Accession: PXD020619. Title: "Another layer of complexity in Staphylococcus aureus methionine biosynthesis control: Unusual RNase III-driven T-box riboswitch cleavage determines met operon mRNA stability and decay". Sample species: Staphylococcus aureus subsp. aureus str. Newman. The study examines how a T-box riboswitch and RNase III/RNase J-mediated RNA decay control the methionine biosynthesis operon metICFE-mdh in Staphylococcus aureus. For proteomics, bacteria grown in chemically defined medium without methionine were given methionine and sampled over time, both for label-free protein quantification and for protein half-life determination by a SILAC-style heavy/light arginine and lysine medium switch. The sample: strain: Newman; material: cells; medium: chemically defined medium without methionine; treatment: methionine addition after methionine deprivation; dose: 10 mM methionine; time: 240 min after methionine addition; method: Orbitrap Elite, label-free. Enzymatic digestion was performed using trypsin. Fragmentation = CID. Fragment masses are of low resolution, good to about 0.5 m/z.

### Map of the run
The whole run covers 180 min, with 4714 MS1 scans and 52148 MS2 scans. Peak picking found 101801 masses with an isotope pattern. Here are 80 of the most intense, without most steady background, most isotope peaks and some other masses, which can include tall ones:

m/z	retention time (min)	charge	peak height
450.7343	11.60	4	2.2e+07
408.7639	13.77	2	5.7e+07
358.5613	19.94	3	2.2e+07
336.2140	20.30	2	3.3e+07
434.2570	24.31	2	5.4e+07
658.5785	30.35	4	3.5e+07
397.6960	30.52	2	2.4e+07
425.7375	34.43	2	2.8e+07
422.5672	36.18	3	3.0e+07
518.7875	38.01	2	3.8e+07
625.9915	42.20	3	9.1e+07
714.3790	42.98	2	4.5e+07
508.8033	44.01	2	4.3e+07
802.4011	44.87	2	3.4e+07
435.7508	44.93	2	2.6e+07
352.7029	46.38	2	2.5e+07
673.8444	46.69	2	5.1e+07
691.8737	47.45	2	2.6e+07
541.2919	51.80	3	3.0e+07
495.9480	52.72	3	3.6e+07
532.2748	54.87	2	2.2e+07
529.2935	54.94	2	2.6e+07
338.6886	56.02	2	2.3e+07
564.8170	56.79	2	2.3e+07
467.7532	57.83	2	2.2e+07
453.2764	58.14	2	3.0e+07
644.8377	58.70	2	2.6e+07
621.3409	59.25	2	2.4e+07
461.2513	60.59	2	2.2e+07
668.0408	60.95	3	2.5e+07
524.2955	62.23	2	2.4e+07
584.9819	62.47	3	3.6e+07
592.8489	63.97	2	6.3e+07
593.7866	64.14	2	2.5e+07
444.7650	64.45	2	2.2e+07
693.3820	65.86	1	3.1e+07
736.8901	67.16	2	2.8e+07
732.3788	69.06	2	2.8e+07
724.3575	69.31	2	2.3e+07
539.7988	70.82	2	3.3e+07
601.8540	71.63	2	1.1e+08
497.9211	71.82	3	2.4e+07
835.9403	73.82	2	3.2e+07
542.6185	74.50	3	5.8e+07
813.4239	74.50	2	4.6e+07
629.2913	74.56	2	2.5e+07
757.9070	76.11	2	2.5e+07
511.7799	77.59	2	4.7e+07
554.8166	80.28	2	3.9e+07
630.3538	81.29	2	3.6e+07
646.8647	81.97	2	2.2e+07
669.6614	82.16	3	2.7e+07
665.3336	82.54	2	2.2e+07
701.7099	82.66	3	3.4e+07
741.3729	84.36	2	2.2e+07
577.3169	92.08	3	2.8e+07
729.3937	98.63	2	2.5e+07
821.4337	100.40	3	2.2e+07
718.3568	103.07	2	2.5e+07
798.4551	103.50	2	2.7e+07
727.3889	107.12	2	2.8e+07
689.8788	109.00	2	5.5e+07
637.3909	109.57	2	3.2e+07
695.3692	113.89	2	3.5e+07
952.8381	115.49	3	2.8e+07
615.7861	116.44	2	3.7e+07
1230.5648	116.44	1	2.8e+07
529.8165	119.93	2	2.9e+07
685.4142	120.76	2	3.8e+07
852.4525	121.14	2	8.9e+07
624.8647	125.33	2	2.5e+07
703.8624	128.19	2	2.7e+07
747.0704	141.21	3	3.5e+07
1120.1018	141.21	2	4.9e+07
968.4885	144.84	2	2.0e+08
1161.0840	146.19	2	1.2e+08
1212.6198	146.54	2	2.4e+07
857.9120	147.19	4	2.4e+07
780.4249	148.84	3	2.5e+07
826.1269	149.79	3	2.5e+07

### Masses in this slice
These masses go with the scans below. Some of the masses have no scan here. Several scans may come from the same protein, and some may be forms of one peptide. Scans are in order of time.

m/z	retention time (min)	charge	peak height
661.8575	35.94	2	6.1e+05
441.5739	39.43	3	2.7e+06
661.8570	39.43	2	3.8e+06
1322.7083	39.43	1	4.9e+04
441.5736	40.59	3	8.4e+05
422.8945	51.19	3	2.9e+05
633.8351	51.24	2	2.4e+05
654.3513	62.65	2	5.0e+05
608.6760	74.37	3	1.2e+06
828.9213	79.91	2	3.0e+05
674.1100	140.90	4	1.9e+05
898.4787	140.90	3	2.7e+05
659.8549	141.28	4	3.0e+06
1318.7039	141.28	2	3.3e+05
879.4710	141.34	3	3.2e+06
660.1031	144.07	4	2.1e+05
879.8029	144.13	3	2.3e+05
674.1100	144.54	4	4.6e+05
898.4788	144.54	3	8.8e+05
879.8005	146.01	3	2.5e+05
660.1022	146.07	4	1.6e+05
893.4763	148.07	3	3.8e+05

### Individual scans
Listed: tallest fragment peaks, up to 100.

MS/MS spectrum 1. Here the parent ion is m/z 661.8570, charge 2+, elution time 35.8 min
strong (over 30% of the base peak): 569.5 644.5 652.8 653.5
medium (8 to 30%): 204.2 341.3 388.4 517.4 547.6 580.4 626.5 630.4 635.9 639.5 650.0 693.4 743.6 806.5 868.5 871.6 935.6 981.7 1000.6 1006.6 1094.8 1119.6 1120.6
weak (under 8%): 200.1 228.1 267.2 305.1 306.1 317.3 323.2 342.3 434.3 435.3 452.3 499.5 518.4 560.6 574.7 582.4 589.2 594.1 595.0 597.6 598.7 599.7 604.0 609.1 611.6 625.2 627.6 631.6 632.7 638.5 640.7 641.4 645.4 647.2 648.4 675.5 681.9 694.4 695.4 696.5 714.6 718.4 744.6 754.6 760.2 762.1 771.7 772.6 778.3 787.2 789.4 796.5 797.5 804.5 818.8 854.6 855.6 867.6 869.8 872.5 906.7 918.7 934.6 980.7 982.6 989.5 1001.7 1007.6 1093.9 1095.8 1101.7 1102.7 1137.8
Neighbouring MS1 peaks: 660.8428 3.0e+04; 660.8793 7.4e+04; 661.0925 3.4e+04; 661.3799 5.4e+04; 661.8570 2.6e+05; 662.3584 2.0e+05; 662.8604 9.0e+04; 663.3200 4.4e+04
Annotation: -
Best hit: no peptide assigned

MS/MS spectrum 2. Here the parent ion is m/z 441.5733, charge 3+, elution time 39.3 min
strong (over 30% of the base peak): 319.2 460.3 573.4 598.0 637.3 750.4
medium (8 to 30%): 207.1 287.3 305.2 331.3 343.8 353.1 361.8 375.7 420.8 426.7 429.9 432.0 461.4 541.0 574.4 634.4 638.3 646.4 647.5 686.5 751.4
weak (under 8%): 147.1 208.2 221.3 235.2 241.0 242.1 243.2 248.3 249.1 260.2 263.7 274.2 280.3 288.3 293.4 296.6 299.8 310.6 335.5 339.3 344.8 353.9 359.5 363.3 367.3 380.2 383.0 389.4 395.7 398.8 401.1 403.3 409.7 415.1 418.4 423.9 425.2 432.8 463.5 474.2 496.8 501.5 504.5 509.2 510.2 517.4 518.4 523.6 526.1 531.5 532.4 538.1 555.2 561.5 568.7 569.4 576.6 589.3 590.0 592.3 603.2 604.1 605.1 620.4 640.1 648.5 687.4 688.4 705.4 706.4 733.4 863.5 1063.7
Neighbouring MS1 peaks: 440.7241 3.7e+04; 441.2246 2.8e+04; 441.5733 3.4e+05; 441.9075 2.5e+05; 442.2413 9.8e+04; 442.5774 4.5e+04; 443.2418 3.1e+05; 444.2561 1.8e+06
Annotation: 573.4 y5, 460.3 y4, 637.3 b5, 750.4 b6, 598.0 y10++, 319.2 b5++, 686.5 y6, 287.3 y5++, 574.4 y5 isotope, 375.7 b6++, 541.0 y9++, 331.3 y3, 432.0 b7++, 461.4 y4 isotope, 343.8 y6++, 638.3 b5 isotope, 751.4 b6 isotope, 509.2 b4, 496.8 b8++, 687.4 y6 isotope, 147.1 y1, 260.2 y2, 380.2 b3, 863.5 b7
Best hit: [Carbamidomethyl]-ANHEQIIEAIK
ID confidence: 75%
Also possible: ANH[Carbamidomethyl]EQIIEAIK (prob. 5%); another sequence or form (prob. 20%)
Too few site-determining ions to place the modification firmly.

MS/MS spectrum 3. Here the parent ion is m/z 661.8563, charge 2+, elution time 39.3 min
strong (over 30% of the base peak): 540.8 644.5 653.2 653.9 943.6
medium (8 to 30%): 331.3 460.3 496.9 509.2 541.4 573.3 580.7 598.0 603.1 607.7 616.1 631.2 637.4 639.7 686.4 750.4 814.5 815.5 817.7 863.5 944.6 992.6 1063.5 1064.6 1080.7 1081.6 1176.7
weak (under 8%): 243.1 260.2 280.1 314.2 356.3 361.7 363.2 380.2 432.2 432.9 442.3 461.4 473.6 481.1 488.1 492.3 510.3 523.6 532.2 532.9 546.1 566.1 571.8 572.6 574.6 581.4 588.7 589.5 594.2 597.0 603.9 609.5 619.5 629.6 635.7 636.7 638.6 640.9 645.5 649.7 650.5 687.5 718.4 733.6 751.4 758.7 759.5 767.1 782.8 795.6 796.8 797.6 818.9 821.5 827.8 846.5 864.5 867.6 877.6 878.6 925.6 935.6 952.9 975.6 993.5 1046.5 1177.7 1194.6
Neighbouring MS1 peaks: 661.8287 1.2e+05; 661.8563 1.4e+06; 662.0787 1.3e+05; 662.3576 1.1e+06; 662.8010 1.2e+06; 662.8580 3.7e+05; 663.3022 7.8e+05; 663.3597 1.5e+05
Annotation: 653.2 precursor-H2O++, 540.8 y9++, 943.6 y8, 496.9 b8++, 1080.7 y9, 750.4 b6, 1063.5 b9, 598.0 y10++, 863.5 b7, 814.5 y7, 460.3 y4, 992.6 b8, 509.2 b4, 944.6 y8 isotope, 1064.6 b9 isotope, 331.3 y3, 573.3 y5, 1176.7 b10, 637.4 b5, 1081.6 y9 isotope, 815.5 y7 isotope, 686.4 y6, 751.4 b6 isotope, 363.2 b3-NH3, 993.5 b8 isotope, 1046.5 b9-NH3, 864.5 b7 isotope, 380.2 b3, 243.1 b2, 846.5 b7-NH3, 975.6 b8-NH3, 442.3 y4-H2O, 314.2 y3-NH3, 260.2 y2, 687.5 y6 isotope, 510.3 b4 isotope, 461.4 y4 isotope, 925.6 y8-H2O, 492.3 b4-NH3
Best hit: [Carbamidomethyl]-ANHEQIIEAIK
ID confidence: 85%
Also possible: another sequence or form (prob. 15%)

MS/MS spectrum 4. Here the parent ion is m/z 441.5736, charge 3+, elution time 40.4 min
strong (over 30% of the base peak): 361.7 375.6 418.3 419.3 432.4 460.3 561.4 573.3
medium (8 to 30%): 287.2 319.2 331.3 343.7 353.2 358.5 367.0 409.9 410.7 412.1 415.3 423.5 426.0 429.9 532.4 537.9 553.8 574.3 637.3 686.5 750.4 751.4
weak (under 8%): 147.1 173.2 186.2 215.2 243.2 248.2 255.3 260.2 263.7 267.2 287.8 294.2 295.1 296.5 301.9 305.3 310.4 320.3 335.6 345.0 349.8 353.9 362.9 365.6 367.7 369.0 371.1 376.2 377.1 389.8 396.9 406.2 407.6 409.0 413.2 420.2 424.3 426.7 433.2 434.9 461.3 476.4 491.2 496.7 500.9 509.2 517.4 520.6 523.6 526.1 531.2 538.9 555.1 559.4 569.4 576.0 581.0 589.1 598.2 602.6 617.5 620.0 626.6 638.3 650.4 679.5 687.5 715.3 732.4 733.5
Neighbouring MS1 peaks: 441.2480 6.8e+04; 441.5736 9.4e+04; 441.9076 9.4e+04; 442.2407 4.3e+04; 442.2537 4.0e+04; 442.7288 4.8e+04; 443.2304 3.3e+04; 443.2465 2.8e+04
Annotation: -
Best hit: unassigned

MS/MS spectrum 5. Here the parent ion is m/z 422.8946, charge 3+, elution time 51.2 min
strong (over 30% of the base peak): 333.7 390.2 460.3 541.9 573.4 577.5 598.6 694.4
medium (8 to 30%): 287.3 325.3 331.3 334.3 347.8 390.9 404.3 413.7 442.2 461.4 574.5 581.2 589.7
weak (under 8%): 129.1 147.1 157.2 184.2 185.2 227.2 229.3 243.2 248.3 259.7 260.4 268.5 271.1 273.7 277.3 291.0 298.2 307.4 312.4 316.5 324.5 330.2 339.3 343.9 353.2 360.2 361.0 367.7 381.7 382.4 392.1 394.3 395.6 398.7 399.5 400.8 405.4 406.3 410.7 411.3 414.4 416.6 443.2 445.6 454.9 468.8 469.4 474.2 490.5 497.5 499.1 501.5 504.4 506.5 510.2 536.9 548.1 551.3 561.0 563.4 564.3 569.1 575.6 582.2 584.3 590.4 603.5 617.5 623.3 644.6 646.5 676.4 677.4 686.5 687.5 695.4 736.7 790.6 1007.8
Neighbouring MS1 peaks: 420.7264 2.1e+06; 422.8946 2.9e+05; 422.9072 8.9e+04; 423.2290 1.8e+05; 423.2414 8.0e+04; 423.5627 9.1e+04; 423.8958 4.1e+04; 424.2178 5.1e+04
Relative to scan 3, this peptide measures about 56.04 Da lighter. Shared peaks include that scan's y2, y3, y4, y5 and y6. Shifted by that mass, divided by the ion's charge: that scan's b5 to 581.2, b6 to 694.4, b8++ to 468.8.
Annotation: 460.3 y4, 598.6 y10++, 573.4 y5, 694.4 b6, 404.3 b7++, 589.7 y10-H2O++, 574.5 y5 isotope, 347.8 b6++, 287.3 y5++, 331.3 y3, 461.4 y4 isotope, 581.2 b5, 695.4 b6 isotope, 686.5 y6, 147.1 y1, 343.9 y6++, 504.4 b9++, 582.2 b5 isotope, 468.8 b8++, 676.4 b6-H2O, 243.2 y2-NH3, 260.4 y2
Best hit: AN[Deamidated]HEQIIEAIK
ID confidence: 90%

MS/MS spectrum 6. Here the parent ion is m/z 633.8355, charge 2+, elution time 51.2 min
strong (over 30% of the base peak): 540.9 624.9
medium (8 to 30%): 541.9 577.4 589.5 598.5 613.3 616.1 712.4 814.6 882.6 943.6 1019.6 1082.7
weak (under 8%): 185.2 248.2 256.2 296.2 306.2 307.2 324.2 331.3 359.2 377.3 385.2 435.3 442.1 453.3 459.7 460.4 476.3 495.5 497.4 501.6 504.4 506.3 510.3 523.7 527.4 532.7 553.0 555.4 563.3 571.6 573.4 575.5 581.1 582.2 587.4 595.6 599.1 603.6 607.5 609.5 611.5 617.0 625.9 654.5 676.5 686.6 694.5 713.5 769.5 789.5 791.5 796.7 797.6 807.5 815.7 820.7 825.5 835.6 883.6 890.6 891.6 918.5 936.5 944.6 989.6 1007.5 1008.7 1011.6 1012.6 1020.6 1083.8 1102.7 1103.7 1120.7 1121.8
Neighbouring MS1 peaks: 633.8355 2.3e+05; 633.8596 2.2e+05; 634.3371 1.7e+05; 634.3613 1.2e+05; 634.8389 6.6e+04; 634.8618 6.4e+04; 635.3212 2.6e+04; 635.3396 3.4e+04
Same neutral mass as scan 5, at another charge and at about the same time. The peaks in common include that scan's b6, y3, y4, y5, y6 and y10++.
Annotation: 624.9 precursor-H2O++, 540.9 y9++, 943.6 y8, 598.5 y10++, 814.6 y7, 589.5 y10-H2O++, 1120.7 b10, 573.4 y5, 1007.5 b9, 936.5 b8, 686.6 y6, 807.5 b7, 324.2 b3, 460.4 y4, 694.5 b6, 453.3 b4, 555.4 y5-H2O, 1102.7 b10-H2O, 331.3 y3, 307.2 b3-NH3, 306.2 b3-H2O, 918.5 b8-H2O, 944.6 y8 isotope, 815.7 y7 isotope, 1121.8 b10 isotope, 1103.7 b10-H2O isotope
Best hit: AN[Deamidated]HEQIIEAIK
ID confidence: 98%

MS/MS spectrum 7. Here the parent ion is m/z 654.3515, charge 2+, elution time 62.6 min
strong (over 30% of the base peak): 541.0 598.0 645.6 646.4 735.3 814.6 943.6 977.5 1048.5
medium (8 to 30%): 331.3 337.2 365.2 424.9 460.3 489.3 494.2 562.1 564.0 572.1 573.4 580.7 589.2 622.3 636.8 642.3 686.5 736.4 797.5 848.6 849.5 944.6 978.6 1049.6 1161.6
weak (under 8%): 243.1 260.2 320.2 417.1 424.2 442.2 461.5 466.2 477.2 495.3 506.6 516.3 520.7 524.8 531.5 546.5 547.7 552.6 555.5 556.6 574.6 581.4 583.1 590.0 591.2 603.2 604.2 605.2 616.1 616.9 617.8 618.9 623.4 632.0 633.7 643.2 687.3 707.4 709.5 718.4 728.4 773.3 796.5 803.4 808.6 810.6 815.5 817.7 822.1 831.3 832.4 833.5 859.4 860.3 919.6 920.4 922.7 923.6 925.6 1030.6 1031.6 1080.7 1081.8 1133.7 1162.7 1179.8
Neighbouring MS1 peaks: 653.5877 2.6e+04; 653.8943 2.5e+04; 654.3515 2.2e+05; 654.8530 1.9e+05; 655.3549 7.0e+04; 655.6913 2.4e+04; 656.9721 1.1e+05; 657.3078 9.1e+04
Relative to scan 3, this peptide measures about 15.01 Da lighter. The peaks in common include that scan's y4, y5, y6, y7, y8, y9, y9++ and y10++. Moved by the same mass: scan 3's b3 to 365.2, b4 to 494.2, b5 to 622.3, b6 to 735.3, b7 to 848.6.
Annotation: 645.6 precursor-H2O++, 735.3 b6, 943.6 y8, 541.0 y9++, 1048.5 b9, 598.0 y10++, 814.6 y7, 977.5 b8, 848.6 b7, 1161.6 b10, 622.3 b5, 460.3 y4, 494.2 b4, 573.4 y5, 489.3 b8++, 1049.6 b9 isotope, 944.6 y8 isotope, 331.3 y3, 365.2 b3, 797.5 y7-NH3, 736.4 b6 isotope, 424.9 b7++, 978.6 b8 isotope, 686.5 y6, 337.2 a3, 849.5 b7 isotope, 1162.7 b10 isotope, 815.5 y7 isotope, 623.4 b5 isotope, 1031.6 b9-NH3, 1080.7 y9, 925.6 y8-H2O, 466.2 a4, 796.5 y7-H2O, 718.4 b6-NH3, 461.5 y4 isotope, 1081.8 y9 isotope, 260.2 y2, 605.2 b5-NH3, 477.2 b4-NH3, 687.3 y6 isotope, 495.3 b4 isotope
Best hit: [Acetyl]-ANHEQIIEAIK
ID confidence: 99%

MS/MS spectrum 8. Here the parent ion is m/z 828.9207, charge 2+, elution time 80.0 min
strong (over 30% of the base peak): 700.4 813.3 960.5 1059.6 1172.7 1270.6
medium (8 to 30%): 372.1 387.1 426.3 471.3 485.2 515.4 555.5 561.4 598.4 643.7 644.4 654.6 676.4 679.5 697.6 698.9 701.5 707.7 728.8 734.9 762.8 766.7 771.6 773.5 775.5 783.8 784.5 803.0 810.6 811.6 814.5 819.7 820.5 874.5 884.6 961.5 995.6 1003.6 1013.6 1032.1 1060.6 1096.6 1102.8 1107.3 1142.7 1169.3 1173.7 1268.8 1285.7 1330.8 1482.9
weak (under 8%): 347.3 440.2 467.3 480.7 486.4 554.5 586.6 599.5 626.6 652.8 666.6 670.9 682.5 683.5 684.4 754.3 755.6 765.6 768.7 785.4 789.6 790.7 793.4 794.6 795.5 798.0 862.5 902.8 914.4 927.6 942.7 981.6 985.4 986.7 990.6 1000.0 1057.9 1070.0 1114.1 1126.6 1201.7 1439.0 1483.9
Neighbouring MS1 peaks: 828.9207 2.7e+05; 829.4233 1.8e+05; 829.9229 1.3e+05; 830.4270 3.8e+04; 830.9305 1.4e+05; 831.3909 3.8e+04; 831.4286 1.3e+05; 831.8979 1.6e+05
Annotation: 1270.6 b11, 1003.6 y9, 995.6 b9-H2O, 1142.7 b10, 644.4 y6, 1013.6 b9, 874.5 y8, 515.4 y5, 387.1 y4, 884.6 b8, 555.5 b5, 1330.8 y12, 1102.8 y10, 773.5 y7, 654.6 b6, 1201.7 y11, 1439.0 b13, 765.6 b7-H2O
Best hit: NLVEVVETEEKPAEA
ID confidence: 99%

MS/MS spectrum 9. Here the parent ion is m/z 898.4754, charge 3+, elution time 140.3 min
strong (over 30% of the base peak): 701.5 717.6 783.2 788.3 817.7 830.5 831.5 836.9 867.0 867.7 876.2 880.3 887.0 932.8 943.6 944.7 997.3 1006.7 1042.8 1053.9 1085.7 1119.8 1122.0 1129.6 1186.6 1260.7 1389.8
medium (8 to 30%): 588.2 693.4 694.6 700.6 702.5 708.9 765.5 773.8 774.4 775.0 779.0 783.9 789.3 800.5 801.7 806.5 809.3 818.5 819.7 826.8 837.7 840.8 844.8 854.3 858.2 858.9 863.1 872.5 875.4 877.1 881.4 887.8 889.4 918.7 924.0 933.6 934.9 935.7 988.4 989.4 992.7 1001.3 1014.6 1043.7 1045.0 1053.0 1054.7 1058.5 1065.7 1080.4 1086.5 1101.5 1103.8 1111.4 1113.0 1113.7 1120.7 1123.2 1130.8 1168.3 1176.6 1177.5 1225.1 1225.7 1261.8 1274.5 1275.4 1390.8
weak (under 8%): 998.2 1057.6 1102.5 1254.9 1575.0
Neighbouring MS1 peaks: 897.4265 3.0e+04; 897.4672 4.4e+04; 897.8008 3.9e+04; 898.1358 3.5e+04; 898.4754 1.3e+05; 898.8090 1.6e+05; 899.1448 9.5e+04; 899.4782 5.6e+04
Annotation: 943.6 y8, 1129.6 y10, 836.9 y21+++, 830.5 y7, 717.6 b12++, 788.3 y13++, 997.3 b17++, 783.2 b13++, 1119.8 b10, 932.8 b16++, 1122.0 y19++, 1186.6 y20++, 876.2 b15++, 817.7 b14-H2O++, 701.5 y6, 1389.8 y12, 831.5 y7 isotope, 1042.8 y9, 1053.9 b18++, 1260.7 y11, 880.3 y15++, 1006.7 b9, 1274.5 b22++, 1001.3 y17++, 806.5 b7, 1168.3 b20++, 826.8 b14++, 1390.8 y12 isotope, 1261.8 y11 isotope, 1130.8 y10 isotope, 1120.7 b10 isotope, 844.8 y14++, 935.7 b8 or y16-H2O++, 1043.7 y9 isotope, 693.4 b6, 702.5 y6 isotope, 1057.6 y18++, 1575.0 y13, 1254.9 y21++
Best hit: ANHEQIIEAIK[Carbamidomethyl]EMSVLELNDLVK
ID confidence: 75%
Also possible: ANHEQIIEAIKE[Carbamidomethyl]MSVLELNDLVK (prob. 10%)
Too few site-determining ions to place the modification firmly.

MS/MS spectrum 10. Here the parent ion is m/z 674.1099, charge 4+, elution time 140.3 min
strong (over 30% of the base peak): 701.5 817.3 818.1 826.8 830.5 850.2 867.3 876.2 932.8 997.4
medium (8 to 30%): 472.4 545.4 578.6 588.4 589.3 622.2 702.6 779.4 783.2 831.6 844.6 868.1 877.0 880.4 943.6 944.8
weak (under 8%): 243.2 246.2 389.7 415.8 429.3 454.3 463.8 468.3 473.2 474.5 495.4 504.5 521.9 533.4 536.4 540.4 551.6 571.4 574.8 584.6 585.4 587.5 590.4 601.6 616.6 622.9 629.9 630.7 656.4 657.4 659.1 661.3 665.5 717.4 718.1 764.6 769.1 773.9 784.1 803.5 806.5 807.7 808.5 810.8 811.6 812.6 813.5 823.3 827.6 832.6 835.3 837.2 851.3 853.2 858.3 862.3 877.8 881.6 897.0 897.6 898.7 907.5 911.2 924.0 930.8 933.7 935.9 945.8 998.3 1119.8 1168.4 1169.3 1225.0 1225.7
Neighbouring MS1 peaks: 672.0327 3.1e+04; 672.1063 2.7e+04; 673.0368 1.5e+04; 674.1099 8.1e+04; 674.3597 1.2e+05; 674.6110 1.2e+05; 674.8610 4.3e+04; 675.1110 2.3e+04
Annotation: 876.2 b15++, 830.5 y7, 701.5 y6, 932.8 b16++, 850.2 b22+++, 997.4 b17++, 826.8 b14++, 588.4 y5, 622.2 b16+++ or y11-H2O++, 783.2 b13++, 702.6 y6 isotope, 472.4 y8++, 943.6 y8, 831.6 y7 isotope, 844.6 y14++, 589.3 y5 isotope, 880.4 y15++, 806.5 b7, 1119.8 b10, 246.2 y2
Best hit: ANHEQIIEAIK[Carbamidomethyl]EMSVLELNDLVK
ID confidence: 45%
Also possible: ANHEQIIEAIKE[Carbamidomethyl]MSVLELNDLVK (prob. 20%); another sequence or form (prob. 35%)
Too few site-determining ions to place the modification firmly.

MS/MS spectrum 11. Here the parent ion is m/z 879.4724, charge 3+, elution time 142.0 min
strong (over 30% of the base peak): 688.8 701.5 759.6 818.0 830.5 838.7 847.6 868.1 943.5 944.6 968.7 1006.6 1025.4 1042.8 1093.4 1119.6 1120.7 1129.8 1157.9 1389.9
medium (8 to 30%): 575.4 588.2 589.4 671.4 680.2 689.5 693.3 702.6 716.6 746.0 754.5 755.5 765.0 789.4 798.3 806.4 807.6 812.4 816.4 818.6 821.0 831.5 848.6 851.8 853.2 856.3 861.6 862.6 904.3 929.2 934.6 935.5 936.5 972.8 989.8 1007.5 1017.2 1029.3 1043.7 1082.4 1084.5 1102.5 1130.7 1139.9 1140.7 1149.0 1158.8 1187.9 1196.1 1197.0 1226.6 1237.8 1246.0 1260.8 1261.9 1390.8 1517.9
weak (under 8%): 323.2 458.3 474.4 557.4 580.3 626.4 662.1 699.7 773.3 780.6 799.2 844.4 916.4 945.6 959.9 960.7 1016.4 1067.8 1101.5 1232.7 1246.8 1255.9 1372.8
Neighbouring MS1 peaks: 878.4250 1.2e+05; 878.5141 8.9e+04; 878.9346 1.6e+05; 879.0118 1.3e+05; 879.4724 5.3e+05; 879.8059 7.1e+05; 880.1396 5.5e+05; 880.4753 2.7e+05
Annotation: 943.5 y8, 818.0 y21+++, 830.5 y7, 1119.6 b10, 1129.8 y10, 1157.9 y20++, 847.6 b15++, 759.6 y13++, 701.5 y6, 968.7 b17++, 1093.4 y19++, 944.6 y8 isotope, 1120.7 b10 isotope, 838.7 b15-H2O++, 1042.8 y9, 1006.6 b9, 1025.4 b18++, 1389.9 y12, 688.8 b12++, 831.5 y7 isotope, 935.5 b8, 904.3 b16++, 1246.0 b22++, 806.4 b7, 1260.8 y11, 851.8 y15++, 693.3 b6, 588.2 y5, 1139.9 b20++, 1130.7 y10 isotope, 972.8 y17++, 754.5 b13++, 1226.6 y21++, 1390.8 y12 isotope, 1196.1 b21++, 1043.7 y9 isotope, 702.6 y6 isotope, 1029.3 y18++, 807.6 b7 isotope, 1007.5 b9 isotope, 1082.4 b19++, 1261.9 y11 isotope, 936.5 b8 isotope, 1517.9 y13, 816.4 y14++, 474.4 y4, 916.4 y16++, 580.3 b5, 1372.8 y12-NH3, 1101.5 b10-H2O, 323.2 b3
Best hit: ANHEQIIEAIKEMSVLELNDLVK
ID confidence: 99%

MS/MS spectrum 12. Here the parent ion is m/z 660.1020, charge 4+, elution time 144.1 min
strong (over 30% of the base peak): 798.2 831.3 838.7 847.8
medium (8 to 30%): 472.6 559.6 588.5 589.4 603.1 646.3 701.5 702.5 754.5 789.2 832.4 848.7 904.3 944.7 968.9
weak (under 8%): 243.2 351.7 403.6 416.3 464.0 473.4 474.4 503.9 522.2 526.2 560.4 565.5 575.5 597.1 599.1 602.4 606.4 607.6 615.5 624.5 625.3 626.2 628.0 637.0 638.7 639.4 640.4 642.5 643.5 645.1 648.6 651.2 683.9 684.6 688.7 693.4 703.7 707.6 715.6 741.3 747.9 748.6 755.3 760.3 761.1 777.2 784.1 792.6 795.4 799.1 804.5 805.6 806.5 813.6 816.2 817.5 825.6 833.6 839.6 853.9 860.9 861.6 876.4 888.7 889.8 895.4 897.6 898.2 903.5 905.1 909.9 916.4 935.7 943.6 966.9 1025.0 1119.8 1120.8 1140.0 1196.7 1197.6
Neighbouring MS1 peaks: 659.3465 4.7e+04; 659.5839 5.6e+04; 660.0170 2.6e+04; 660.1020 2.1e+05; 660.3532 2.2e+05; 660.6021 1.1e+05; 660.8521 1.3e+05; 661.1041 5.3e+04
Compared with scan 11, this peptide measures about 0.98 Da heavier. The peaks in common include scan 11's b6, b7, b10, b13++, b15++, b16++ and b17++.
Annotation: 847.8 b15++, 831.3 y7 or b22+++, 838.7 b15-H2O++, 798.2 b14++, 904.3 b16++, 702.5 y6, 789.2 b14-H2O++, 968.9 b17++, 589.4 y5, 754.5 b13++, 603.1 b16+++, 646.3 b17+++, 944.7 y8, 1119.8 b10, 703.7 y6 isotope, 806.5 b7, 693.4 b6, 1120.8 b10 isotope
Best hit: ANHEQIIEAIKEMSVLELN[Deamidated]DLVK
ID confidence: 95%

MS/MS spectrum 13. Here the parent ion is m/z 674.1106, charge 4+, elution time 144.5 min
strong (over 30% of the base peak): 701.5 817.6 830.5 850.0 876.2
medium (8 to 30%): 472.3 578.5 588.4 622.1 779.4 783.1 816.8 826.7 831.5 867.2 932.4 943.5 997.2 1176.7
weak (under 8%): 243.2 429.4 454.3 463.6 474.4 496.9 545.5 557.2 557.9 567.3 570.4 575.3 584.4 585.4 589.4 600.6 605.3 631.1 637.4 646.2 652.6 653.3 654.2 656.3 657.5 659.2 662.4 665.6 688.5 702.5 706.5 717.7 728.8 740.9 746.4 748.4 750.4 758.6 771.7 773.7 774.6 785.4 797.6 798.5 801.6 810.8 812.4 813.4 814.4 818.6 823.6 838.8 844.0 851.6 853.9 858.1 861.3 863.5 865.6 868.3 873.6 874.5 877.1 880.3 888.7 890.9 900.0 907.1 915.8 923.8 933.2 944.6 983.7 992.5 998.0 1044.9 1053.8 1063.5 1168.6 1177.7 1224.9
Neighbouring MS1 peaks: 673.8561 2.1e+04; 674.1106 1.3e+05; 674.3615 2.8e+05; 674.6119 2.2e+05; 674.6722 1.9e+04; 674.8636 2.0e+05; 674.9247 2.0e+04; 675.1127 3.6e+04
Annotation: 876.2 b15++, 817.6 b14-H2O++, 830.5 y7, 701.5 y6, 850.0 b22+++, 867.2 b15-H2O++, 588.4 y5, 997.2 b17++, 826.7 b14++, 783.1 b13++, 932.4 b16++, 472.3 y8++, 816.8 b21+++, 943.5 y8, 622.1 b16+++ or y11-H2O++, 1176.7 b10, 831.5 y7 isotope, 779.4 b20+++, 702.5 y6 isotope, 863.5 b7, 944.6 y8 isotope, 750.4 b6, 589.4 y5 isotope, 851.6 y15++, 1177.7 b10 isotope, 637.4 b5, 474.4 y4, 243.2 b2, 570.4 y5-H2O, 1063.5 b9, 992.5 b8
Best hit: [Carbamidomethyl]-ANHEQIIEAIKEMSVLELNDLVK
ID confidence: 45%
Also possible: ANH[Carbamidomethyl]EQIIEAIKEMSVLELNDLVK (prob. 20%); ANHE[Carbamidomethyl]QIIEAIKEMSVLELNDLVK (prob. 5%); another sequence or form (prob. 30%)
Too few site-determining ions to place the modification firmly.

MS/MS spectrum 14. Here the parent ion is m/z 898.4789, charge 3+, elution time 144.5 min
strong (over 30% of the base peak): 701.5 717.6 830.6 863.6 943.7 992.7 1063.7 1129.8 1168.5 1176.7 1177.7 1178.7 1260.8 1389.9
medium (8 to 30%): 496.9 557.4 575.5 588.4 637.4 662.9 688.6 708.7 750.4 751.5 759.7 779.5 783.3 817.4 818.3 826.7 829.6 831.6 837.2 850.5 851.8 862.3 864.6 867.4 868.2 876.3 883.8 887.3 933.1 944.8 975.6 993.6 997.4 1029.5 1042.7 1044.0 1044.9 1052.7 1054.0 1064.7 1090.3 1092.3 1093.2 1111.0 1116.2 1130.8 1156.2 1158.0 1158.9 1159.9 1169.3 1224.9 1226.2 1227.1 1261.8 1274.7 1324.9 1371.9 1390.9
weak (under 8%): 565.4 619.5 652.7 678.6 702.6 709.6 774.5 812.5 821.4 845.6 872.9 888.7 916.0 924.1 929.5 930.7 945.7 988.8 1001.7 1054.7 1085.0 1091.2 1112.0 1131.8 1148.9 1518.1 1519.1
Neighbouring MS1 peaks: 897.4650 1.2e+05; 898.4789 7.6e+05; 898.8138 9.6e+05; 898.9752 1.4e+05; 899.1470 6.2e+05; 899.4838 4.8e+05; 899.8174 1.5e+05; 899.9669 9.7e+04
Annotation: 1176.7 b10, 943.7 y8, 1129.8 y10, 830.6 y7, 1063.7 b9, 717.6 b12++, 1389.9 y12, 863.6 b7, 1260.8 y11, 1168.5 b20++, 992.7 b8, 701.5 y6, 750.4 b6, 759.7 y13++, 944.8 y8 isotope, 1064.7 b9 isotope, 1042.7 y9, 588.4 y5, 1158.0 y20++, 997.4 b17++, 1130.8 y10 isotope, 1390.9 y12 isotope, 831.6 y7 isotope, 1054.0 b18++, 1029.5 y18++, 1261.8 y11 isotope, 708.7 b12-H2O++, 876.3 b15++, 826.7 b14++, 783.3 b13++, 496.9 b8++, 751.5 b6 isotope, 851.8 y15++, 864.6 b7 isotope, 993.6 b8 isotope, 1371.9 y12-H2O, 1224.9 b21++, 637.4 b5, 837.2 y21+++, 1111.0 b19++, 975.6 b8-NH3, 812.5 y7-H2O, 1518.1 y13, 845.6 b7-H2O, 1519.1 y13 isotope, 916.0 y16++, 702.6 y6 isotope, 565.4 y10++
Best hit: ANH[Carbamidomethyl]EQIIEAIKEMSVLELNDLVK
ID confidence: 30%
Also possible: [Carbamidomethyl]-ANHEQIIEAIKEMSVLELNDLVK (prob. 20%); another sequence or form (prob. 50%)
Too few site-determining ions to place the modification firmly.

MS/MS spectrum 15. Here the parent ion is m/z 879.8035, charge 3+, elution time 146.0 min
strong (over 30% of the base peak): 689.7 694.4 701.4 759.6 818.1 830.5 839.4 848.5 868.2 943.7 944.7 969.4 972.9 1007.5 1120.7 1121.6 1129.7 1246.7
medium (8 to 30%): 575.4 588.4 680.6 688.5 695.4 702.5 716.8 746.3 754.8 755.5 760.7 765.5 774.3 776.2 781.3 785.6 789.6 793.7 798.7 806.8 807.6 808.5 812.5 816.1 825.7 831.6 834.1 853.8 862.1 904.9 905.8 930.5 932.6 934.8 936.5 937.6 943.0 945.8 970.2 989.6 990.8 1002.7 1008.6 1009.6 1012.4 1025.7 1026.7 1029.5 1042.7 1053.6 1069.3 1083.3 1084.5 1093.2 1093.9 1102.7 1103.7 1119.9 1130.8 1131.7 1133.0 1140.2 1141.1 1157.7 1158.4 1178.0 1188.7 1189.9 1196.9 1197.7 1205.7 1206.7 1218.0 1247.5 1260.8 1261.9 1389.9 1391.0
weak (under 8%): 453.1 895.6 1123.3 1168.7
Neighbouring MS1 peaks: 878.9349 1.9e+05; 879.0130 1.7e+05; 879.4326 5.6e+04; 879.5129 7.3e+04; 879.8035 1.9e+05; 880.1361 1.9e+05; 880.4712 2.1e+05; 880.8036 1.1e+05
Against scan 11, the neutral mass is about 0.99 Da heavier. Shared peaks include scan 11's y11, y12, y13++, y14++, y17++, y19++, y20++ and y21+++.
Annotation: 943.7 y8, 830.5 y7, 1120.7 b10, 818.1 y21+++, 1129.7 y10, 944.7 y8 isotope, 1007.5 b9, 1121.6 b10 isotope, 701.4 y6, 759.6 y13++, 694.4 b6, 969.4 b17++, 972.9 y17++, 689.7 b12++, 1042.7 y9, 588.4 y5, 1130.8 y10 isotope, 816.1 y14++, 936.5 b8, 1093.2 y19++, 1196.9 b21++, 831.6 y7 isotope, 1157.7 y20++, 1140.2 b20++, 1260.8 y11, 1008.6 b9 isotope, 702.5 y6 isotope, 1389.9 y12, 1261.9 y11 isotope, 798.7 b14++, 1102.7 b10-H2O, 937.6 b8 isotope, 453.1 b4, 895.6 b16-H2O++
Best hit: AN[Deamidated]HEQIIEAIKEMSVLELNDLVK
ID confidence: 90%

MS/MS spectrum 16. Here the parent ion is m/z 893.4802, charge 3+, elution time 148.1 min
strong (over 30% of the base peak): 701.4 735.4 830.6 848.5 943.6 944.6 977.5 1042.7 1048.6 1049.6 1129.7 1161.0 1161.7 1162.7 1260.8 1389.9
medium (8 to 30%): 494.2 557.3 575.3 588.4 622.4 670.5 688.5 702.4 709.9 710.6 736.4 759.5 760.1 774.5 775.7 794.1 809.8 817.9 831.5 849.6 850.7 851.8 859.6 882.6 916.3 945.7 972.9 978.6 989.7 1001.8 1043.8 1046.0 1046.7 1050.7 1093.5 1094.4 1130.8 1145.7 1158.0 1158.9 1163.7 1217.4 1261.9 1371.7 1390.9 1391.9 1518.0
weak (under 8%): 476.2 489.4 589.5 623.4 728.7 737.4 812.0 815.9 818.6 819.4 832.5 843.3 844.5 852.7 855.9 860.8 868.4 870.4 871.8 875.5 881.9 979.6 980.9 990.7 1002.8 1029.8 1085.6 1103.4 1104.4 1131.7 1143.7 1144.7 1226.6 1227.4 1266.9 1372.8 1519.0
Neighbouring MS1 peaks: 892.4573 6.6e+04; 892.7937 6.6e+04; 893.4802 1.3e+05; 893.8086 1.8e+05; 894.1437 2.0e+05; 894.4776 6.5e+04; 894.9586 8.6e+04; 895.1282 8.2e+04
Compared with scan 11, this peptide measures about 42.02 Da heavier. The peaks in common include scan 11's y11, y12, y13, y13++, y15++, y17++, y19++ and y20++. Moved by the same mass: that scan's b5 to 622.4, b6 to 735.4, b7 to 848.5, b8 to 977.5, b9 to 1048.6.
Annotation: 1161.7 b10, 943.6 y8, 1048.6 b9, 830.6 y7, 1129.7 y10, 1162.7 b10 isotope, 735.4 b6, 1161.0 b20++, 944.6 y8 isotope, 977.5 b8, 848.5 b7, 701.4 y6, 1389.9 y12, 1260.8 y11, 1049.6 b9 isotope, 1042.7 y9, 1390.9 y12 isotope, 1130.8 y10 isotope, 1158.0 y20++, 849.6 b7 isotope, 709.9 b12++, 759.5 y13++, 622.4 b5, 989.7 b17++, 1261.9 y11 isotope, 588.4 y5, 859.6 b15-H2O++, 736.4 b6 isotope, 978.6 b8 isotope, 1093.5 y19++, 775.7 b13++, 1043.8 y9 isotope, 851.8 y15++, 702.4 y6 isotope, 1046.0 b18++, 972.9 y17++, 1518.0 y13, 1217.4 b21++ or y21-H2O++, 916.3 y16++ or b16-H2O++, 494.2 b4, 489.4 b8++, 1266.9 b22++, 1103.4 b19++, 476.2 b4-H2O, 1143.7 b10-H2O, 623.4 b5 isotope, 1519.0 y13 isotope, 589.5 y5 isotope, 868.4 b15++
Best hit: [Acetyl]-ANHEQIIEAIKEMSVLELNDLVK
ID confidence: 90%

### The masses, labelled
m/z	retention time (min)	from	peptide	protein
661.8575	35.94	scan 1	no label	-
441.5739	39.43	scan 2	[Carbamidomethyl]-ANHEQIIEAIK (uncertain)	rplL, if the peptide is right
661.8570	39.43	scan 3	[Carbamidomethyl]-ANHEQIIEAIK	rplL
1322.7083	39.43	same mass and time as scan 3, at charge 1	[Carbamidomethyl]-ANHEQIIEAIK	rplL
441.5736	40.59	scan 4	no label	-
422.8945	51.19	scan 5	AN[Deamidated]HEQIIEAIK	rplL
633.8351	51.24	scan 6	AN[Deamidated]HEQIIEAIK	rplL
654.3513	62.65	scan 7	[Acetyl]-ANHEQIIEAIK	rplL
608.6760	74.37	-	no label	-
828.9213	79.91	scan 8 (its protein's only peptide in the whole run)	NLVEVVETEEKPAEA	Uncharacterized protein (A0A0H3K9A5) (rests on one peptide)
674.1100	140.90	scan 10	ANHEQIIEAIK[Carbamidomethyl]EMSVLELNDLVK (only a guess)	rplL, if the peptide is right
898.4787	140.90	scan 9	ANHEQIIEAIK[Carbamidomethyl]EMSVLELNDLVK (site uncertain)	rplL
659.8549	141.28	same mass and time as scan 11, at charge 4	ANHEQIIEAIKEMSVLELNDLVK	rplL
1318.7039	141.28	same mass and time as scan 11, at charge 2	ANHEQIIEAIKEMSVLELNDLVK	rplL
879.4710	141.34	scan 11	ANHEQIIEAIKEMSVLELNDLVK	rplL
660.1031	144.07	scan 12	ANHEQIIEAIKEMSVLELN[Deamidated]DLVK	rplL
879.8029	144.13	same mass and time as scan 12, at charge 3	ANHEQIIEAIKEMSVLELN[Deamidated]DLVK	rplL
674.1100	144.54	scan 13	[Carbamidomethyl]-ANHEQIIEAIKEMSVLELNDLVK (only a guess)	rplL, if the peptide is right
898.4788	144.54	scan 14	ANH[Carbamidomethyl]EQIIEAIKEMSVLELNDLVK (only a guess)	rplL, if the peptide is right
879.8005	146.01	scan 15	AN[Deamidated]HEQIIEAIKEMSVLELNDLVK	rplL
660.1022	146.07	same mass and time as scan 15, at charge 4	AN[Deamidated]HEQIIEAIKEMSVLELNDLVK	rplL
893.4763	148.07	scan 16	[Acetyl]-ANHEQIIEAIKEMSVLELNDLVK	rplL

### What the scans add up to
- Scans 3, 5, 6, 7, 9, 11, 12, 15 and 16: 2 peptides of Large ribosomal subunit protein bL12 (rplL, A6QEJ2). These scans cover residues 2-24 of its 122 residues. Scans 2, 10, 13 and 14 may belong here too.